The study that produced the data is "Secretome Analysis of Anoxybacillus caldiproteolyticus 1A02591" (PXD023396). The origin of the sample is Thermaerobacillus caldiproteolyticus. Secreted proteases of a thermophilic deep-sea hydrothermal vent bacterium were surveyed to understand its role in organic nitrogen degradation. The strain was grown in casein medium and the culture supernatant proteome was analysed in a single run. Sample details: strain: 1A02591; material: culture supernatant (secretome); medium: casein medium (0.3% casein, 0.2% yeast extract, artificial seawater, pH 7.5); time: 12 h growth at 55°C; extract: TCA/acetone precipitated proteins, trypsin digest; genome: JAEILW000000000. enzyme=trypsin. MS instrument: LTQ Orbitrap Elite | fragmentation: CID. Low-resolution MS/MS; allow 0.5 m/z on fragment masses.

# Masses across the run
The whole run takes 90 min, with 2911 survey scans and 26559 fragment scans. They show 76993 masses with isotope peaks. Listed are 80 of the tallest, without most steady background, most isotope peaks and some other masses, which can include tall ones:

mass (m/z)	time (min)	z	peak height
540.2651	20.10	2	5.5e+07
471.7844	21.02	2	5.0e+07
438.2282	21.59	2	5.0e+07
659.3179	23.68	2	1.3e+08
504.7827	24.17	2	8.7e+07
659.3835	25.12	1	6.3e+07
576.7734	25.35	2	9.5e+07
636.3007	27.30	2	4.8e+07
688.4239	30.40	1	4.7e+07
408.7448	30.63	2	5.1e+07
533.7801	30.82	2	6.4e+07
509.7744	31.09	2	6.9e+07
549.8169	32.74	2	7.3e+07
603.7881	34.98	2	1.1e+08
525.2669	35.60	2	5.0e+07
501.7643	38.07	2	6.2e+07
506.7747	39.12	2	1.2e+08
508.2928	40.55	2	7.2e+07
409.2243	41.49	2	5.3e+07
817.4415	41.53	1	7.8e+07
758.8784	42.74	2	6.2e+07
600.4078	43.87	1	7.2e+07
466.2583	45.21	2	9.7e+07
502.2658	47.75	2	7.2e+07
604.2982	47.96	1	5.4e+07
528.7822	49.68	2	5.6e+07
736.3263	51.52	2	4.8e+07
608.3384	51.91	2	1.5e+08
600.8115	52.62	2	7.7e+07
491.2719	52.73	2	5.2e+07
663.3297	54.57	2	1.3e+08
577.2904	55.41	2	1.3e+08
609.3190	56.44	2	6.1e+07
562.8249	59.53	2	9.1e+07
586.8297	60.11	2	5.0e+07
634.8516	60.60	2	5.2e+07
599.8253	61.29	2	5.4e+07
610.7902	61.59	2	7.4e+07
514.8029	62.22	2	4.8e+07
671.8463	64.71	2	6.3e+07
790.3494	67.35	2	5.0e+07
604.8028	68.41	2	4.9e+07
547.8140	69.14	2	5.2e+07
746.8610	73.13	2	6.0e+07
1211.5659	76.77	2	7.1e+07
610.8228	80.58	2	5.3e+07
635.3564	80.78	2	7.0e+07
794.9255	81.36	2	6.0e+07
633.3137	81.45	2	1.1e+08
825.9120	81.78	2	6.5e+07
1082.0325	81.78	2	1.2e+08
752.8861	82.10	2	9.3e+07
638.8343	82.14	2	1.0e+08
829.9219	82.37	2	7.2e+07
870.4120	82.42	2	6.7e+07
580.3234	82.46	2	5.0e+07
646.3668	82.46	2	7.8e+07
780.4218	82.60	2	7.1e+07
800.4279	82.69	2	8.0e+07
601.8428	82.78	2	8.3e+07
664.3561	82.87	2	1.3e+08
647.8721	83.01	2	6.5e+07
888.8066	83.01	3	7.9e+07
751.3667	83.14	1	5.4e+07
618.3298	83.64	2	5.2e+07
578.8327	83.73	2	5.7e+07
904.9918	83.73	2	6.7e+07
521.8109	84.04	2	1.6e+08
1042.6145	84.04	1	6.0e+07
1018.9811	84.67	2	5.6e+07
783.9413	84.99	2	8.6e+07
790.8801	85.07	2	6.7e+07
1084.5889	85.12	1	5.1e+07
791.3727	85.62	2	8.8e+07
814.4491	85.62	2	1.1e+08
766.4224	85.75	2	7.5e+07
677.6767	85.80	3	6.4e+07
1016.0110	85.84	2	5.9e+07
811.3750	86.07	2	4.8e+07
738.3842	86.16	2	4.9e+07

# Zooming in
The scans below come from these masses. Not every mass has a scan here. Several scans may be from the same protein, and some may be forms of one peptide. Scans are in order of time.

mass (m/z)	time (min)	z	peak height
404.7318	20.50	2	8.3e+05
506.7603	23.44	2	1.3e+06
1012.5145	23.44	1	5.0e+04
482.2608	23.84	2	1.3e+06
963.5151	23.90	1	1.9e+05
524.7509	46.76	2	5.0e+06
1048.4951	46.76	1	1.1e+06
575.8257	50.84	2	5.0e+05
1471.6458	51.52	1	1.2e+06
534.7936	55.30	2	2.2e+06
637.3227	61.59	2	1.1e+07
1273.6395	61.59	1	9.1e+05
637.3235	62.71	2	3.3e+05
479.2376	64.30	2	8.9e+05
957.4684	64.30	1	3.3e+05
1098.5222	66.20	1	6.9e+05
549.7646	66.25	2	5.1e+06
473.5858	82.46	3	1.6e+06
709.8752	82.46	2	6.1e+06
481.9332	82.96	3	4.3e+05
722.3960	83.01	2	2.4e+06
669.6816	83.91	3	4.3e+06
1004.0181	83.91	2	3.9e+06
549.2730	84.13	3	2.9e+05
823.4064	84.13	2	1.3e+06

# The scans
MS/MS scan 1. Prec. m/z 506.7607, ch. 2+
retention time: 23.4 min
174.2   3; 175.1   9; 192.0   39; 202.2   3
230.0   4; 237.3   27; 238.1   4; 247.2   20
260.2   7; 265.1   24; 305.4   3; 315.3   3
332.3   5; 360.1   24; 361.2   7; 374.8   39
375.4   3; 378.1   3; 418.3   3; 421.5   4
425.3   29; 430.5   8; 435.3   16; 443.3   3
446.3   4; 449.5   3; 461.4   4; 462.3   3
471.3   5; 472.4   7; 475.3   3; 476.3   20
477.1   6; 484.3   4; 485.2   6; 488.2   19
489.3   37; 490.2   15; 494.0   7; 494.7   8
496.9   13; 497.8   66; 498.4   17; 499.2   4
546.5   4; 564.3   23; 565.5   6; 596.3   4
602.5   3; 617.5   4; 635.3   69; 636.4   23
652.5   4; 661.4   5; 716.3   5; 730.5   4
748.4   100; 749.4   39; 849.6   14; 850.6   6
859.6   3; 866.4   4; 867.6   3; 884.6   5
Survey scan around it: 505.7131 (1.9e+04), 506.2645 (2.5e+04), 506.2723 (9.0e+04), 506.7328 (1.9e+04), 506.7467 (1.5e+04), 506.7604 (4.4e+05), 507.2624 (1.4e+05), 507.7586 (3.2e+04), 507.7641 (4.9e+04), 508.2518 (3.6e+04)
Candidate peptides:
1. YTLAEC(+57.02)KK [99%]
Assigned peaks:
748.4 y6
635.3 y5
497.8 parent-H2O 2+
374.8 y6 2+
749.4 y6 iso1
425.3 y7 2+
237.3 a2
265.1 b2
360.1 b3-H2O
564.3 y4
636.4 y5 iso1
247.2 b2-H2O
435.3 y3
849.6 y7
361.2 b3-H2O iso1
565.5 y4 iso1
850.6 y7 iso1
866.4 b7
867.6 b7 iso1
418.3 y3-NH3

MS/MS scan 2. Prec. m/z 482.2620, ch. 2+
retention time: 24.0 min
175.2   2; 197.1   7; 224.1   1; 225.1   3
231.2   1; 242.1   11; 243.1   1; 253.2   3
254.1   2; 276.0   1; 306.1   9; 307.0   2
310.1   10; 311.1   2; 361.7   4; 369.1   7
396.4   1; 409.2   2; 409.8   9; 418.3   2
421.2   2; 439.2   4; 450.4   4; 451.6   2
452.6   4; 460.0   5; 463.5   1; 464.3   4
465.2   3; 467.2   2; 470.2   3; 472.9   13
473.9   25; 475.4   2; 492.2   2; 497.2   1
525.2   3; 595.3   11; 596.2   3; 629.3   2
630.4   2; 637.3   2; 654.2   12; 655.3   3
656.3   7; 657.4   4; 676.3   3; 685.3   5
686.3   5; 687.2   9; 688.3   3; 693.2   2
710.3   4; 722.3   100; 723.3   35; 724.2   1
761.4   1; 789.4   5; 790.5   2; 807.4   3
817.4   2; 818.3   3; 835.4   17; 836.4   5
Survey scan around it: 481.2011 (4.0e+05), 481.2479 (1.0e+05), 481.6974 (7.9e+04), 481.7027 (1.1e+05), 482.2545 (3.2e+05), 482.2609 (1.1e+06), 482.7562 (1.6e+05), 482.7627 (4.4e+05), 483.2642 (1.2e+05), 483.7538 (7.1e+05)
Candidate peptides:
1. KIPADEYK [99%]
Assigned peaks:
722.3 y6
723.3 y6 iso1
835.4 y7
654.2 b6
242.1 b2
310.1 y2
836.4 y7 iso1
789.4 a7
361.7 y6 2+
439.2 y3
818.3 y7-NH3
225.1 b2-NH3
525.2 b5
655.3 b6 iso1
421.2 y3-H2O

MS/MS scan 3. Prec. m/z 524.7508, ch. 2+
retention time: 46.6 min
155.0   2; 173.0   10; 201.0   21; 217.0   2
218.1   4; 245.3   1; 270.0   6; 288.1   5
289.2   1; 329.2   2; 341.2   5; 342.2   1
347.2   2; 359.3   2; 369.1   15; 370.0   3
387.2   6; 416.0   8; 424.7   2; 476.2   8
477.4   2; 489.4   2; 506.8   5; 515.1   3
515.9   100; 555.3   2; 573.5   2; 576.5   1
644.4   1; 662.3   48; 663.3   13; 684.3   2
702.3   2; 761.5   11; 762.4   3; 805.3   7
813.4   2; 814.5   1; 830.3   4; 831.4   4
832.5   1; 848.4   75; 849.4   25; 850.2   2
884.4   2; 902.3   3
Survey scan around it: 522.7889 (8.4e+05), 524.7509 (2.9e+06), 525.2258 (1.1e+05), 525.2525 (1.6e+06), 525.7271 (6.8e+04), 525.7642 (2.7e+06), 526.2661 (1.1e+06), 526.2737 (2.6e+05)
Candidate peptides:
1. AESVWEEAK [99%]
Assigned peaks:
515.9 parent-H2O 2+
848.4 y7
662.3 y5
849.4 y7 iso1
201.0 b2
369.1 b4-H2O
663.3 y5 iso1
761.5 y6
173.0 a2
416.0 y7-H2O 2+
476.2 y4
270.0 b3-H2O
387.2 b4
288.1 b3
830.3 y7-H2O
218.1 y2
370.0 b4-H2O iso1
762.4 y6 iso1
902.3 b8
702.3 b6
347.2 y3
813.4 b7-H2O
884.4 b8-H2O
489.4 y8 2+
555.3 b5-H2O
684.3 b6-H2O
477.4 y4 iso1
814.5 b7-H2O iso1

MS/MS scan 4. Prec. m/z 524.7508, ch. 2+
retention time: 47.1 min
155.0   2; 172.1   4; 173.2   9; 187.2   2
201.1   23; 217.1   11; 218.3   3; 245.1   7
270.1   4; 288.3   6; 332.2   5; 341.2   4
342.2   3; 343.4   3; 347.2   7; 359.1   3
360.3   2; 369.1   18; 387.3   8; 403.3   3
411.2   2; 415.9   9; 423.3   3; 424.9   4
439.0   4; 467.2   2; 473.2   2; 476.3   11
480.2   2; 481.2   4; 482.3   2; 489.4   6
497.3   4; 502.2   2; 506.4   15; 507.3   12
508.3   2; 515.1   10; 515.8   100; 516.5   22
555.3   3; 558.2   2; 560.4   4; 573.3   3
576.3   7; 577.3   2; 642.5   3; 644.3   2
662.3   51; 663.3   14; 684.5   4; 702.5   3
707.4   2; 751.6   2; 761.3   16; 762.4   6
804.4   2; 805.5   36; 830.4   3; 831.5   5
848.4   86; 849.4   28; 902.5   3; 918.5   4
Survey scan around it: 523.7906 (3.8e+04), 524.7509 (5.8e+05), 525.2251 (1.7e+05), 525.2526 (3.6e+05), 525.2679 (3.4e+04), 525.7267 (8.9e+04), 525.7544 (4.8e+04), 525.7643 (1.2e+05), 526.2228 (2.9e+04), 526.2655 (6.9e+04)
The same precursor as scan 3. The peaks in common include that scan's b4, b6, b8, y3, y4, y5, y6 and y7.
Candidate peptides:
1. AESVWEEAK [99%]
Assigned peaks:
515.8 parent-H2O 2+
848.4 y7
662.3 y5
849.4 y7 iso1
201.1 b2
369.1 b4-H2O
761.3 y6
663.3 y5 iso1
476.3 y4
415.9 y7-H2O 2+
173.2 a2
387.3 b4
347.2 y3
762.4 y6 iso1
288.3 b3
270.1 b3-H2O
830.4 y7-H2O
555.3 b5-H2O
702.5 b6
902.5 b8
573.3 b5
644.3 y5-H2O

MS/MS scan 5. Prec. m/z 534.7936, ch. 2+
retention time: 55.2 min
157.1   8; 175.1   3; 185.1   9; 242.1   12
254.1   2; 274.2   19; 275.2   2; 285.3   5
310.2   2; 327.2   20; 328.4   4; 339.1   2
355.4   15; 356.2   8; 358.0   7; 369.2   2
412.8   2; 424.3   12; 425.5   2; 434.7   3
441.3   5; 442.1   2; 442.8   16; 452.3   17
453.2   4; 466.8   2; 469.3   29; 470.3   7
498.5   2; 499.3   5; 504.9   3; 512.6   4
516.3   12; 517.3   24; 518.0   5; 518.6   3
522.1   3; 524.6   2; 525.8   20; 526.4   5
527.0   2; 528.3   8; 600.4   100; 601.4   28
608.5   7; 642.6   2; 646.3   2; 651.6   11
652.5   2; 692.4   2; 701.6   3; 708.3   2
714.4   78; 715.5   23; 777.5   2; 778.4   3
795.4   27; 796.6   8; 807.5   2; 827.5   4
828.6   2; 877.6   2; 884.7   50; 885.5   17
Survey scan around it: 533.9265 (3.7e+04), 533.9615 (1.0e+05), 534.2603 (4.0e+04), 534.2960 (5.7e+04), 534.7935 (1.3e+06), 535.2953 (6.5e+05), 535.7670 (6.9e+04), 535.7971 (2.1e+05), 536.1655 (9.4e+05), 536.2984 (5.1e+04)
Candidate peptides:
1. AIGLNPNDVR [99%]
Assigned peaks:
600.4 y5
714.4 y6
884.7 y8
469.3 b5
601.4 y5 iso1
795.4 b8
715.5 y6 iso1
525.8 parent-H2O 2+
327.2 a4
274.2 y2
885.5 y8 iso1
452.3 b5-NH3
442.8 y8 2+
355.4 b4
242.1 b3
185.1 b2
157.1 y1-H2O or a2
796.6 b8 iso1
470.3 b5 iso1
441.3 a5
499.3 y9 2+
453.2 b5-NH3 iso1
827.5 y7
175.1 y1
778.4 b8-NH3
828.6 y7 iso1

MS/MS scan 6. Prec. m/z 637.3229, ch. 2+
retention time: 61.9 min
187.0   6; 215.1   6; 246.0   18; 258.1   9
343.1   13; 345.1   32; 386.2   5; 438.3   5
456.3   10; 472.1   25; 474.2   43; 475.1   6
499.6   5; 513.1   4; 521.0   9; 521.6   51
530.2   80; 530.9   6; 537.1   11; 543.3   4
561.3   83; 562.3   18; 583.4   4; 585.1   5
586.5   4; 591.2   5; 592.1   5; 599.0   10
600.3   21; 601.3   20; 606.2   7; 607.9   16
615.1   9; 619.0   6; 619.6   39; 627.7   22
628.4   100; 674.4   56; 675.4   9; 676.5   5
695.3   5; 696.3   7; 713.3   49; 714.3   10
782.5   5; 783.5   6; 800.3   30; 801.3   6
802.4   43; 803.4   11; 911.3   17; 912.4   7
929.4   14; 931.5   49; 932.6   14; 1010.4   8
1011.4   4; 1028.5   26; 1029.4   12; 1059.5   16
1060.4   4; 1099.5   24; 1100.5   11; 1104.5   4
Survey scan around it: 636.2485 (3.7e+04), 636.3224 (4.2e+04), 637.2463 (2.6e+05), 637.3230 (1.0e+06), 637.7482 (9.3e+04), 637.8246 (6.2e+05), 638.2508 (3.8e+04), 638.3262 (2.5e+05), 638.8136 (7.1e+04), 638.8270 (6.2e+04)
Candidate peptides:
1. DVQEQLSEVAR [99%]
Assigned peaks:
628.4 parent-H2O 2+
561.3 y5
530.2 y9 2+
674.4 y6
713.3 b6
931.5 y8
474.2 y4
802.4 y7
345.1 y3
800.3 b7
1028.5 b9
472.1 b4
1099.5 b10
600.3 b5
246.0 y2
562.3 y5 iso1
911.3 b8-H2O
1059.5 y9
932.6 y8 iso1
929.4 b8
343.1 b3
1029.4 b9 iso1
803.4 y7 iso1
1100.5 b10 iso1
714.3 b6 iso1
456.3 y4-H2O
675.4 y6 iso1
1010.4 b9-H2O
696.3 b6-NH3
783.5 b7-NH3
475.1 y4 iso1
215.1 b2
187.0 a2
801.3 b7 iso1
695.3 b6-H2O
1060.4 y9 iso1
543.3 y5-H2O

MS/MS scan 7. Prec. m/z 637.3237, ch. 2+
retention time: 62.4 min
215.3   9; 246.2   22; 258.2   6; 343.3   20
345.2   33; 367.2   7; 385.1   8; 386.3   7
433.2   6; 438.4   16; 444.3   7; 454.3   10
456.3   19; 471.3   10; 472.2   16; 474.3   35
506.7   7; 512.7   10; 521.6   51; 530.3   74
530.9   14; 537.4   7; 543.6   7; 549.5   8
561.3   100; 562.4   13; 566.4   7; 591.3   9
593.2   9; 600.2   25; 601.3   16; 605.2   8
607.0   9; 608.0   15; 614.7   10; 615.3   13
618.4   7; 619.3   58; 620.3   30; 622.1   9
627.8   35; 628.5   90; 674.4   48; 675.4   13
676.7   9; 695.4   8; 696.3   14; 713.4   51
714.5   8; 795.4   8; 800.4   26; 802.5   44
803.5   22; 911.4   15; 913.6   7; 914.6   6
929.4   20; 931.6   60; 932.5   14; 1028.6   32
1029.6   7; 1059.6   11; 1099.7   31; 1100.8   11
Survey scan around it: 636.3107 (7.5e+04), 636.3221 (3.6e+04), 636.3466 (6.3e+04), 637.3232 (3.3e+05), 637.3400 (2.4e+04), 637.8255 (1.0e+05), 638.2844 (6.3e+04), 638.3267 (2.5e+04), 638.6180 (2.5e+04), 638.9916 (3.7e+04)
The same precursor as scan 6. Shared peaks include scan 6's y3, y4, y5, y6, y7, y8, y9 and y9 2+.
Candidate peptides:
1. DVQEQLSEVAR [99%]
Assigned peaks:
561.3 y5
628.5 parent-H2O 2+
530.3 y9 2+
931.6 y8
713.4 b6
674.4 y6
802.5 y7
474.3 y4
345.2 y3
1028.6 b9
1099.7 b10
800.4 b7
600.2 b5
803.5 y7 iso1
246.2 y2
929.4 b8
343.3 b3
456.3 y4-H2O
472.2 b4
911.4 b8-H2O
932.5 y8 iso1
696.3 b6-NH3
675.4 y6 iso1
562.4 y5 iso1
1100.8 b10 iso1
1059.6 y9
454.3 b4-H2O
215.3 b2
714.5 b6 iso1
695.4 b6-H2O
444.3 a4
1029.6 b9 iso1
913.6 y8-H2O

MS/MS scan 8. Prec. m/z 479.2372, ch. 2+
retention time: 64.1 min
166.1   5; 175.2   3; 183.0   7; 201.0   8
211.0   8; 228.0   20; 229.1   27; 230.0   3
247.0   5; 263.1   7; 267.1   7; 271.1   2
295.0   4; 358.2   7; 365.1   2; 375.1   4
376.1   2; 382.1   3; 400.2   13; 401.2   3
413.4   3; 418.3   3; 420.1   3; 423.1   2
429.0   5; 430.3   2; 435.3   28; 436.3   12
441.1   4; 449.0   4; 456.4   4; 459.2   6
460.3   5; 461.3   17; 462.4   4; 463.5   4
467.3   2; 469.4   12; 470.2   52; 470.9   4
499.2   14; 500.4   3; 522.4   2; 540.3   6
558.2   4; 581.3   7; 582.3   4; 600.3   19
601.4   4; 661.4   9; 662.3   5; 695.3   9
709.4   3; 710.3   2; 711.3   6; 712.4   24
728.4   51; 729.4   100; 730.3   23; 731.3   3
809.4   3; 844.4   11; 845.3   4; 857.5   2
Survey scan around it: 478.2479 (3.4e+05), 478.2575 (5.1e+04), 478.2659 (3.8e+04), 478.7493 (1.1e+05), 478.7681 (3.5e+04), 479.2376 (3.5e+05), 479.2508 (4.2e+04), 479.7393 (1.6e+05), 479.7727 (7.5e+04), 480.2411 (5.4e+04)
Candidate peptides:
1. LDETVHPF [99%]
Assigned peaks:
729.4 y6
470.2 parent-H2O 2+
229.1 b2
730.3 y6 iso1
600.3 y5
499.2 y4
400.2 y3
844.4 y7
695.3 b6
201.0 a2
211.0 b2-H2O
263.1 y2
358.2 b3
711.3 y6-H2O
459.2 b4
540.3 b5-H2O
166.1 y1
845.3 y7 iso1
441.1 b4-H2O
601.4 y5 iso1
558.2 b5
500.4 y4 iso1
401.2 y3 iso1

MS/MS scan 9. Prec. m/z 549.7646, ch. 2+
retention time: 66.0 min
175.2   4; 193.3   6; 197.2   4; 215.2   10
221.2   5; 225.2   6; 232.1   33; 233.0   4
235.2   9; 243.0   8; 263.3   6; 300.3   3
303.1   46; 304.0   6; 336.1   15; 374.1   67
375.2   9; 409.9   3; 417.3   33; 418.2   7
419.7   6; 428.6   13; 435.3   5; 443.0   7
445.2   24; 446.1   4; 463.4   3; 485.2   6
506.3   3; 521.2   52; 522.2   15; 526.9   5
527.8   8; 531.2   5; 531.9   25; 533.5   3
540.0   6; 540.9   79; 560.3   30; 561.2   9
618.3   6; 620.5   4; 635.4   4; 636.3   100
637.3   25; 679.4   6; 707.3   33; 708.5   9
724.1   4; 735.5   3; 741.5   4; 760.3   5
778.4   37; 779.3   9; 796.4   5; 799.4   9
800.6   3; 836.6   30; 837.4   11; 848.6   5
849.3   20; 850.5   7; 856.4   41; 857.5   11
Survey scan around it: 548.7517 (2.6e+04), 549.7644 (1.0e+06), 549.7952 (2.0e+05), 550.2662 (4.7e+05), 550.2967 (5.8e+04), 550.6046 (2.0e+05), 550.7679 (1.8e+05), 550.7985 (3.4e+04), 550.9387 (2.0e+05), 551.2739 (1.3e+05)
Candidate peptides:
1. ELGYDFAAGR [99%]
Assigned peaks:
636.3 y6
540.9 parent-H2O 2+
374.1 y4
521.2 y5
303.1 y3
856.4 y8
778.4 b7-H2O
707.3 b6-H2O
232.1 y2
560.3 b5-H2O
637.3 y6 iso1
445.2 b4-H2O
849.3 b8-H2O
522.2 y5 iso1
428.6 y8 2+
857.5 y8 iso1
215.2 a2 or y2-NH3
375.2 y4 iso1
708.5 b6-H2O iso1
779.3 b7-H2O iso1
561.2 b5-H2O iso1
799.4 y7
243.0 b2
618.3 y6-H2O
485.2 y9 2+
796.4 b7

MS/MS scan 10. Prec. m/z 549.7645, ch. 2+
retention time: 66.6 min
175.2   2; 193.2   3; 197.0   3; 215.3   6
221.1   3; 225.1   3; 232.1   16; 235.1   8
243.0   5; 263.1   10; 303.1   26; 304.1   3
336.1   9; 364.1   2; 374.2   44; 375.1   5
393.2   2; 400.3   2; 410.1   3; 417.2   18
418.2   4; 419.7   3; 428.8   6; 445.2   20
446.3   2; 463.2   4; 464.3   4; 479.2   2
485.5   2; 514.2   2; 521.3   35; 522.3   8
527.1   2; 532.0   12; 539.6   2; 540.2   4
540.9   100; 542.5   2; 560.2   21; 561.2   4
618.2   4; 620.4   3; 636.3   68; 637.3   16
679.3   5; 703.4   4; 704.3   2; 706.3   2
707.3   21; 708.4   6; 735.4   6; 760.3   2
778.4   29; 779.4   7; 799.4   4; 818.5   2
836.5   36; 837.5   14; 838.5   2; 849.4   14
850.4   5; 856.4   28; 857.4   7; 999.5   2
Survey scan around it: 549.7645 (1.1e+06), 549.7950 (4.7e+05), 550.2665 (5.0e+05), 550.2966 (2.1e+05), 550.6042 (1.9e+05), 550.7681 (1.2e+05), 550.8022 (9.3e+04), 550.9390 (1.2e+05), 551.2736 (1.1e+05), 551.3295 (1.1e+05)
The same precursor as scan 9. The peaks in common include that scan's y2, y3, y4, y5, y6, y7, y8 and y8 2+.
Candidate peptides:
1. ELGYDFAAGR [99%]
Assigned peaks:
540.9 parent-H2O 2+
636.3 y6
374.2 y4
521.3 y5
778.4 b7-H2O
856.4 y8
303.1 y3
560.2 b5-H2O
707.3 b6-H2O
445.2 b4-H2O
232.1 y2
637.3 y6 iso1
849.4 b8-H2O
522.3 y5 iso1
779.4 b7-H2O iso1
857.4 y8 iso1
708.4 b6-H2O iso1
428.8 y8 2+
375.1 y4 iso1
243.0 b2
850.4 b8-H2O iso1
561.2 b5-H2O iso1
799.4 y7
463.2 b4
618.2 y6-H2O
225.1 b2-H2O
400.3 y7 2+
446.3 b4-H2O iso1
175.2 y1

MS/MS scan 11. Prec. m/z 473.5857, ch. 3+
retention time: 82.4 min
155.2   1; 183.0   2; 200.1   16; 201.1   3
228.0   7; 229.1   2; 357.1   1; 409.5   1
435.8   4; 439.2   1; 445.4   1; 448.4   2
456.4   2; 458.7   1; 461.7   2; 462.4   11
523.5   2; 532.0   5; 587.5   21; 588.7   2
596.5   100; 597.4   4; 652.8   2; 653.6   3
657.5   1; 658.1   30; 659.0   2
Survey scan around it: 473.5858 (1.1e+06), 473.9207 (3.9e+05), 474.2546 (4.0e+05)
Candidate peptides:
1. NIEQQFLHYVK [99%]
Assigned peaks:
596.5 y9 2+
587.5 b9 2+ or y9-H2O 2+
200.1 a2
228.0 b2
532.0 y8 2+
435.8 y10 3+

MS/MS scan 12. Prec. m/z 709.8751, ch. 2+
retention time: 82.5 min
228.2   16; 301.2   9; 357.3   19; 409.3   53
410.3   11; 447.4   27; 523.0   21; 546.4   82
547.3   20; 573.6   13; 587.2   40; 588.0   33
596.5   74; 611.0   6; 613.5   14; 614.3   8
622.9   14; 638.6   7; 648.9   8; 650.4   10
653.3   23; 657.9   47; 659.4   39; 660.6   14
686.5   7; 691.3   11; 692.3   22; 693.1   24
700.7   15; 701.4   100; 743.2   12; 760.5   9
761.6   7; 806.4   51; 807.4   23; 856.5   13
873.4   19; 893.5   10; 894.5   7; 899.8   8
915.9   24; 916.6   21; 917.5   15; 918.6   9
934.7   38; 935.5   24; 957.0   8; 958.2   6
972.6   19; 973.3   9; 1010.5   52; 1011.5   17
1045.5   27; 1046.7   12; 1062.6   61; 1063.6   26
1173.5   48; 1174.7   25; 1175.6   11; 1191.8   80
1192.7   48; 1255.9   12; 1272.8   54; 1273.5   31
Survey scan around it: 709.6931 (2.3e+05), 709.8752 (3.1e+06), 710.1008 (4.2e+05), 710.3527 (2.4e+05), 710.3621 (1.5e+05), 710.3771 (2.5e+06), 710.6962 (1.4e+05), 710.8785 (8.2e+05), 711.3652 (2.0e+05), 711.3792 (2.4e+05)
Candidate peptides:
1. NIEQQFLHYVK [99%]
Assigned peaks:
546.4 y4
1191.8 y9
596.5 y9 2+
1062.6 y8
1272.8 b10
409.3 y3
1010.5 b8
806.4 y6
1192.7 y9 iso1
1173.5 b9
587.2 b9 2+ or y9-H2O 2+
659.4 y5
934.7 y7
1045.5 y8-NH3
1063.6 y8 iso1
1174.7 b9 iso1
935.5 y7 iso1
807.4 y6 iso1
547.3 y4 iso1
357.3 b3
873.4 b7
1011.5 b8 iso1
228.2 b2 or y2-H2O
700.7 parent-H2O 2+
660.6 y5 iso1
856.5 b7-NH3
1046.7 y8-NH3 iso1
410.3 y3 iso1
760.5 b6

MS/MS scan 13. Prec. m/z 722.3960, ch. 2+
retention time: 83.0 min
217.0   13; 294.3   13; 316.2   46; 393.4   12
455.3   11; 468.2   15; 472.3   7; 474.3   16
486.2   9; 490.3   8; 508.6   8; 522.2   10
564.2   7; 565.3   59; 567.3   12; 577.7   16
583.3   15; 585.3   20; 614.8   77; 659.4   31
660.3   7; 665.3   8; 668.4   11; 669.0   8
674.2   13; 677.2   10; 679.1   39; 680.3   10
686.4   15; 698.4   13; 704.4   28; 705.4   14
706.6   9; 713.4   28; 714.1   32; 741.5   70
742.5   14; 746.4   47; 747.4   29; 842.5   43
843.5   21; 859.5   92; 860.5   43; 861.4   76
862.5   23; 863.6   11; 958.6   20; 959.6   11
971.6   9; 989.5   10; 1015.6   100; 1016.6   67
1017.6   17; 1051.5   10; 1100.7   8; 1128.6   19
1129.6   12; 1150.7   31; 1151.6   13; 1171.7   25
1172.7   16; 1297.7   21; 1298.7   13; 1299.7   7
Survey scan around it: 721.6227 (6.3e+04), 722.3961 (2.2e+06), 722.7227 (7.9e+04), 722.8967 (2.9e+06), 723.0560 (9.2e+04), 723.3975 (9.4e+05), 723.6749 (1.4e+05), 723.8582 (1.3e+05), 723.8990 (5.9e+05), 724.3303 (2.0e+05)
Candidate peptides:
1. SEVIGVLSHEVFK [99%]
Assigned peaks:
1015.6 y9
859.5 y7
614.8 y11 2+
1016.6 y9 iso1
565.3 y10 2+
746.4 y6
316.2 b3
860.5 y7 iso1
679.1 y12 2+
1150.7 b11
659.4 y5
747.4 y6 iso1
713.4 parent-H2O 2+
1297.7 b12
958.6 y8
585.3 b6
1128.6 y10
468.2 b5-H2O
1151.6 b11 iso1
294.3 y2
217.0 b2
1298.7 b12 iso1
698.4 b7
1129.6 y10 iso1
567.3 b6-H2O
393.4 y3
959.6 y8 iso1
522.2 y4
1051.5 b10
486.2 b5
508.6 y9 2+
660.3 y5 iso1

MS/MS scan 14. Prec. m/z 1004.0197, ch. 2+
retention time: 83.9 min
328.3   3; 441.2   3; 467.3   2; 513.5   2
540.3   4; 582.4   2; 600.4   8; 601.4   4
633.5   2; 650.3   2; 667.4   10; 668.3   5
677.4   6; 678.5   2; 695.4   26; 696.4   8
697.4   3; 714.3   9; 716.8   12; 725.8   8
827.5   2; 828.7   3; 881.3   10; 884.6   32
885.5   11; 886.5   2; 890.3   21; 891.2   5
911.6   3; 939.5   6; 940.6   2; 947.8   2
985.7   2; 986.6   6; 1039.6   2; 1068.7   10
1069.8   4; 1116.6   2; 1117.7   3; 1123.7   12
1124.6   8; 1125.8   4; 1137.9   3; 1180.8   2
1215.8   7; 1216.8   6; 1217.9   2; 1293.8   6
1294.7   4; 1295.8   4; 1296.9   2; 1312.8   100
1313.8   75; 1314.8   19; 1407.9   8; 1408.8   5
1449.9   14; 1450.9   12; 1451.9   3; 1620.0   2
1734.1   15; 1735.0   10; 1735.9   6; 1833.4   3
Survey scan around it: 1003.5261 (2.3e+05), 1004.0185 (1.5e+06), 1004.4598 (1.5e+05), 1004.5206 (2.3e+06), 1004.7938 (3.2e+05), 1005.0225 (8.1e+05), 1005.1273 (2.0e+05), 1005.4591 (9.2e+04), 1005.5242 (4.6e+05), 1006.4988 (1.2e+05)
Against scan 5, this peptide measures about 938.45 Da heavier. The peaks in common include scan 5's y5, y6, y7 and y8. Shifted by that mass: scan 5's b2 to 1123.7 (b10 here), b3 to 1180.8 (b11 here), b4 to 1293.8 (b12 here), b5 to 1407.9 (b13 here), b8 to 1734.1 (b16 here).
Candidate peptides:
1. LDETVHPFAIGLNPNDVR [99%]
Assigned peaks:
1312.8 y12
1313.8 y12 iso1
884.6 y8
695.4 b6
890.3 y16 2+
1734.1 b16
1449.9 y13
1123.7 b10
1450.9 y13 iso1
716.8 y13-H2O 2+
885.5 y8 iso1
1068.7 y10
1735.0 b16 iso1
667.4 a6
881.3 y16-H2O 2+
714.3 y6
696.4 b6 iso1
600.4 y5
725.8 y13 2+
1124.6 b10 iso1
1407.9 b13
1215.8 y11
1216.8 y11 iso1
677.4 b6-H2O
939.5 b8
1293.8 b12
1408.8 b13 iso1
1069.8 y10 iso1
1295.8 y12-NH3
540.3 b5-H2O
601.4 y5 iso1
441.2 b4-H2O
911.6 a8
947.8 y17 2+
678.5 b6-H2O iso1
1180.8 b11
582.4 y5-H2O
940.6 b8 iso1
827.5 y7
1296.9 y12-NH3 iso1

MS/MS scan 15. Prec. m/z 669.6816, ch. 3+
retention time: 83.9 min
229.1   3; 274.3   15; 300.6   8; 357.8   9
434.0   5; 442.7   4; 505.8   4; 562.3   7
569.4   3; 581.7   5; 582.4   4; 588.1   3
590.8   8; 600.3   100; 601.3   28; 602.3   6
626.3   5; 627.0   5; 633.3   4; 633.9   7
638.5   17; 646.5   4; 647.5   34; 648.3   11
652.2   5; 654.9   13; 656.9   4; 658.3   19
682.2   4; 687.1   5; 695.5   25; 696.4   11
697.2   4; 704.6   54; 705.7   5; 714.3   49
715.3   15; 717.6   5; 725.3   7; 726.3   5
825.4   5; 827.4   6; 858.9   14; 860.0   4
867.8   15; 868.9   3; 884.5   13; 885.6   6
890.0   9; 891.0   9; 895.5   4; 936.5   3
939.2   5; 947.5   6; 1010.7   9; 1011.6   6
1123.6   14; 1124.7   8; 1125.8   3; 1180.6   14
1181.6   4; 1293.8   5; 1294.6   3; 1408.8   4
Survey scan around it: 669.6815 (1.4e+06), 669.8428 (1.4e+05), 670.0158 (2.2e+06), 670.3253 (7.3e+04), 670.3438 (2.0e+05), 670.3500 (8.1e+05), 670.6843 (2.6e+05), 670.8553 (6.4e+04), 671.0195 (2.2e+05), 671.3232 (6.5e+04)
Same neutral mass as scan 14, at another charge and at about the same time. The peaks in common include that scan's b11, b12, y5, y6, y7, y8, y16 2+ and y17 2+.
Candidate peptides:
1. LDETVHPFAIGLNPNDVR [99%]
Assigned peaks:
600.3 y5
704.6 b13 2+
714.3 y6
647.5 b12 2+
601.3 y5 iso1
695.5 b13-H2O 2+ or b6
638.5 b12-H2O 2+
274.3 y2
867.8 b16 2+
715.3 y6 iso1
1180.6 b11
1123.6 b10
884.5 y8
357.8 y6 2+
1010.7 b9
890.0 y16 2+
590.8 b11 2+
1124.7 b10 iso1
562.3 b10 2+
1011.6 b9 iso1
947.5 y17 2+
885.6 y8 iso1
827.4 y7
1293.8 b12
825.4 y15 2+
1181.6 b11 iso1
656.9 y12 2+
505.8 b9 2+
442.7 y8 2+
229.1 b2

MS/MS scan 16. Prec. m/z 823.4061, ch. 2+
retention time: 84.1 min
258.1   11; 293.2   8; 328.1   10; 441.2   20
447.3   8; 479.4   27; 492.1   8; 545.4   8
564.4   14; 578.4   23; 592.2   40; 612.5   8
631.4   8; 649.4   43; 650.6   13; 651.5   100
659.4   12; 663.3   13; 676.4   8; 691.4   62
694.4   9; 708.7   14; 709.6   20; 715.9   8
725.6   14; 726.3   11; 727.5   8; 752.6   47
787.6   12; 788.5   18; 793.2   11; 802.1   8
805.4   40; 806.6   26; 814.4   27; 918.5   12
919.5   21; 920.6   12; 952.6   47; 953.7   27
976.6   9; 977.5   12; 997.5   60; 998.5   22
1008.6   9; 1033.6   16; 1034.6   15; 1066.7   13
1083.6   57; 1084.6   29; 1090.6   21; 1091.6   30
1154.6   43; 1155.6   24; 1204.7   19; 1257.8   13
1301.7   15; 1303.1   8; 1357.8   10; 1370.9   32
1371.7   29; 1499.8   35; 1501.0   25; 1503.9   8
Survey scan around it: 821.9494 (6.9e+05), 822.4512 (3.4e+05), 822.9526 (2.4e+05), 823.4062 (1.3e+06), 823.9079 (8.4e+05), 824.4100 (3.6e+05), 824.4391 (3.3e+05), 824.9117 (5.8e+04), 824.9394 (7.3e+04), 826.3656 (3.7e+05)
Candidate peptides:
1. AASDFAMFRPYLEK [99%]
Assigned peaks:
651.5 y10 2+
997.5 b9
1083.6 y8
952.6 y7
752.6 y12 2+
1154.6 y9
649.4 y5
805.4 y6
1499.8 b13
1370.9 b12
1371.7 b12 iso1
1084.6 y8 iso1
814.4 parent-H2O 2+
953.7 y7 iso1
806.6 y6 iso1
1501.0 b13 iso1
1155.6 y9 iso1
998.5 b9 iso1
788.5 y6-NH3
1301.7 y10
650.6 y5 iso1
258.1 y2-H2O
694.4 b7
1503.9 y12
545.4 b6-H2O
631.4 y5-H2O
492.1 b5

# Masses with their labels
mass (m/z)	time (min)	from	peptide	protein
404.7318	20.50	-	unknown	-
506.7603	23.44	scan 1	YTLAEC(+57.02)KK	Metal-dependent carboxypeptidase (A0A7V9Z7J1)
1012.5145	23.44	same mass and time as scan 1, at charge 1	YTLAEC(+57.02)KK	Metal-dependent carboxypeptidase (A0A7V9Z7J1)
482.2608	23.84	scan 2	KIPADEYK	Metal-dependent carboxypeptidase (A0A7V9Z7J1)
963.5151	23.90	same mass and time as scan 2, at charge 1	KIPADEYK	Metal-dependent carboxypeptidase (A0A7V9Z7J1)
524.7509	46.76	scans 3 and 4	AESVWEEAK	Metal-dependent carboxypeptidase (A0A7V9Z7J1)
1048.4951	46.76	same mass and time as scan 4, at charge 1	AESVWEEAK	Metal-dependent carboxypeptidase (A0A7V9Z7J1)
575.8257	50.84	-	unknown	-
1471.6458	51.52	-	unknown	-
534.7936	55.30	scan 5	AIGLNPNDVR	Metal-dependent carboxypeptidase (A0A7V9Z7J1)
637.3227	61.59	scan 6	DVQEQLSEVAR	Metal-dependent carboxypeptidase (A0A7V9Z7J1)
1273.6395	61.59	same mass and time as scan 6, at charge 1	DVQEQLSEVAR	Metal-dependent carboxypeptidase (A0A7V9Z7J1)
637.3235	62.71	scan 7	DVQEQLSEVAR	Metal-dependent carboxypeptidase (A0A7V9Z7J1)
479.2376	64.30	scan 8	LDETVHPF	Metal-dependent carboxypeptidase (A0A7V9Z7J1)
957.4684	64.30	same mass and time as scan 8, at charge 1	LDETVHPF	Metal-dependent carboxypeptidase (A0A7V9Z7J1)
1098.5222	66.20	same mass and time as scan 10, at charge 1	ELGYDFAAGR	Metal-dependent carboxypeptidase (A0A7V9Z7J1)
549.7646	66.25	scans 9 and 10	ELGYDFAAGR	Metal-dependent carboxypeptidase (A0A7V9Z7J1)
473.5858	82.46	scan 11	NIEQQFLHYVK	Metal-dependent carboxypeptidase (A0A7V9Z7J1)
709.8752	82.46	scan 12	NIEQQFLHYVK	Metal-dependent carboxypeptidase (A0A7V9Z7J1)
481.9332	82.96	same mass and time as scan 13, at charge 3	SEVIGVLSHEVFK	Metal-dependent carboxypeptidase (A0A7V9Z7J1)
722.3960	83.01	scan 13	SEVIGVLSHEVFK	Metal-dependent carboxypeptidase (A0A7V9Z7J1)
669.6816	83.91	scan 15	LDETVHPFAIGLNPNDVR	Metal-dependent carboxypeptidase (A0A7V9Z7J1)
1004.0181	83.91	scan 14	LDETVHPFAIGLNPNDVR	Metal-dependent carboxypeptidase (A0A7V9Z7J1)
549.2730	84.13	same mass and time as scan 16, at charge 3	AASDFAMFRPYLEK	Metal-dependent carboxypeptidase (A0A7V9Z7J1)
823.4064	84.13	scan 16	AASDFAMFRPYLEK	Metal-dependent carboxypeptidase (A0A7V9Z7J1)

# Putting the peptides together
- Scans 1, 2, 3, 4, 5, 6, 7, 8, 9, 10, 11, 12, 13, 14, 15 and 16: 11 peptides of Metal-dependent carboxypeptidase (HNR31_002281, A0A7V9Z7J1, Thermaerobacillus caldiproteolyticus). These scans cover residues 4-14, 43-55, 73-91, 98-105, 114-136 and 220-247 of its 502 residues.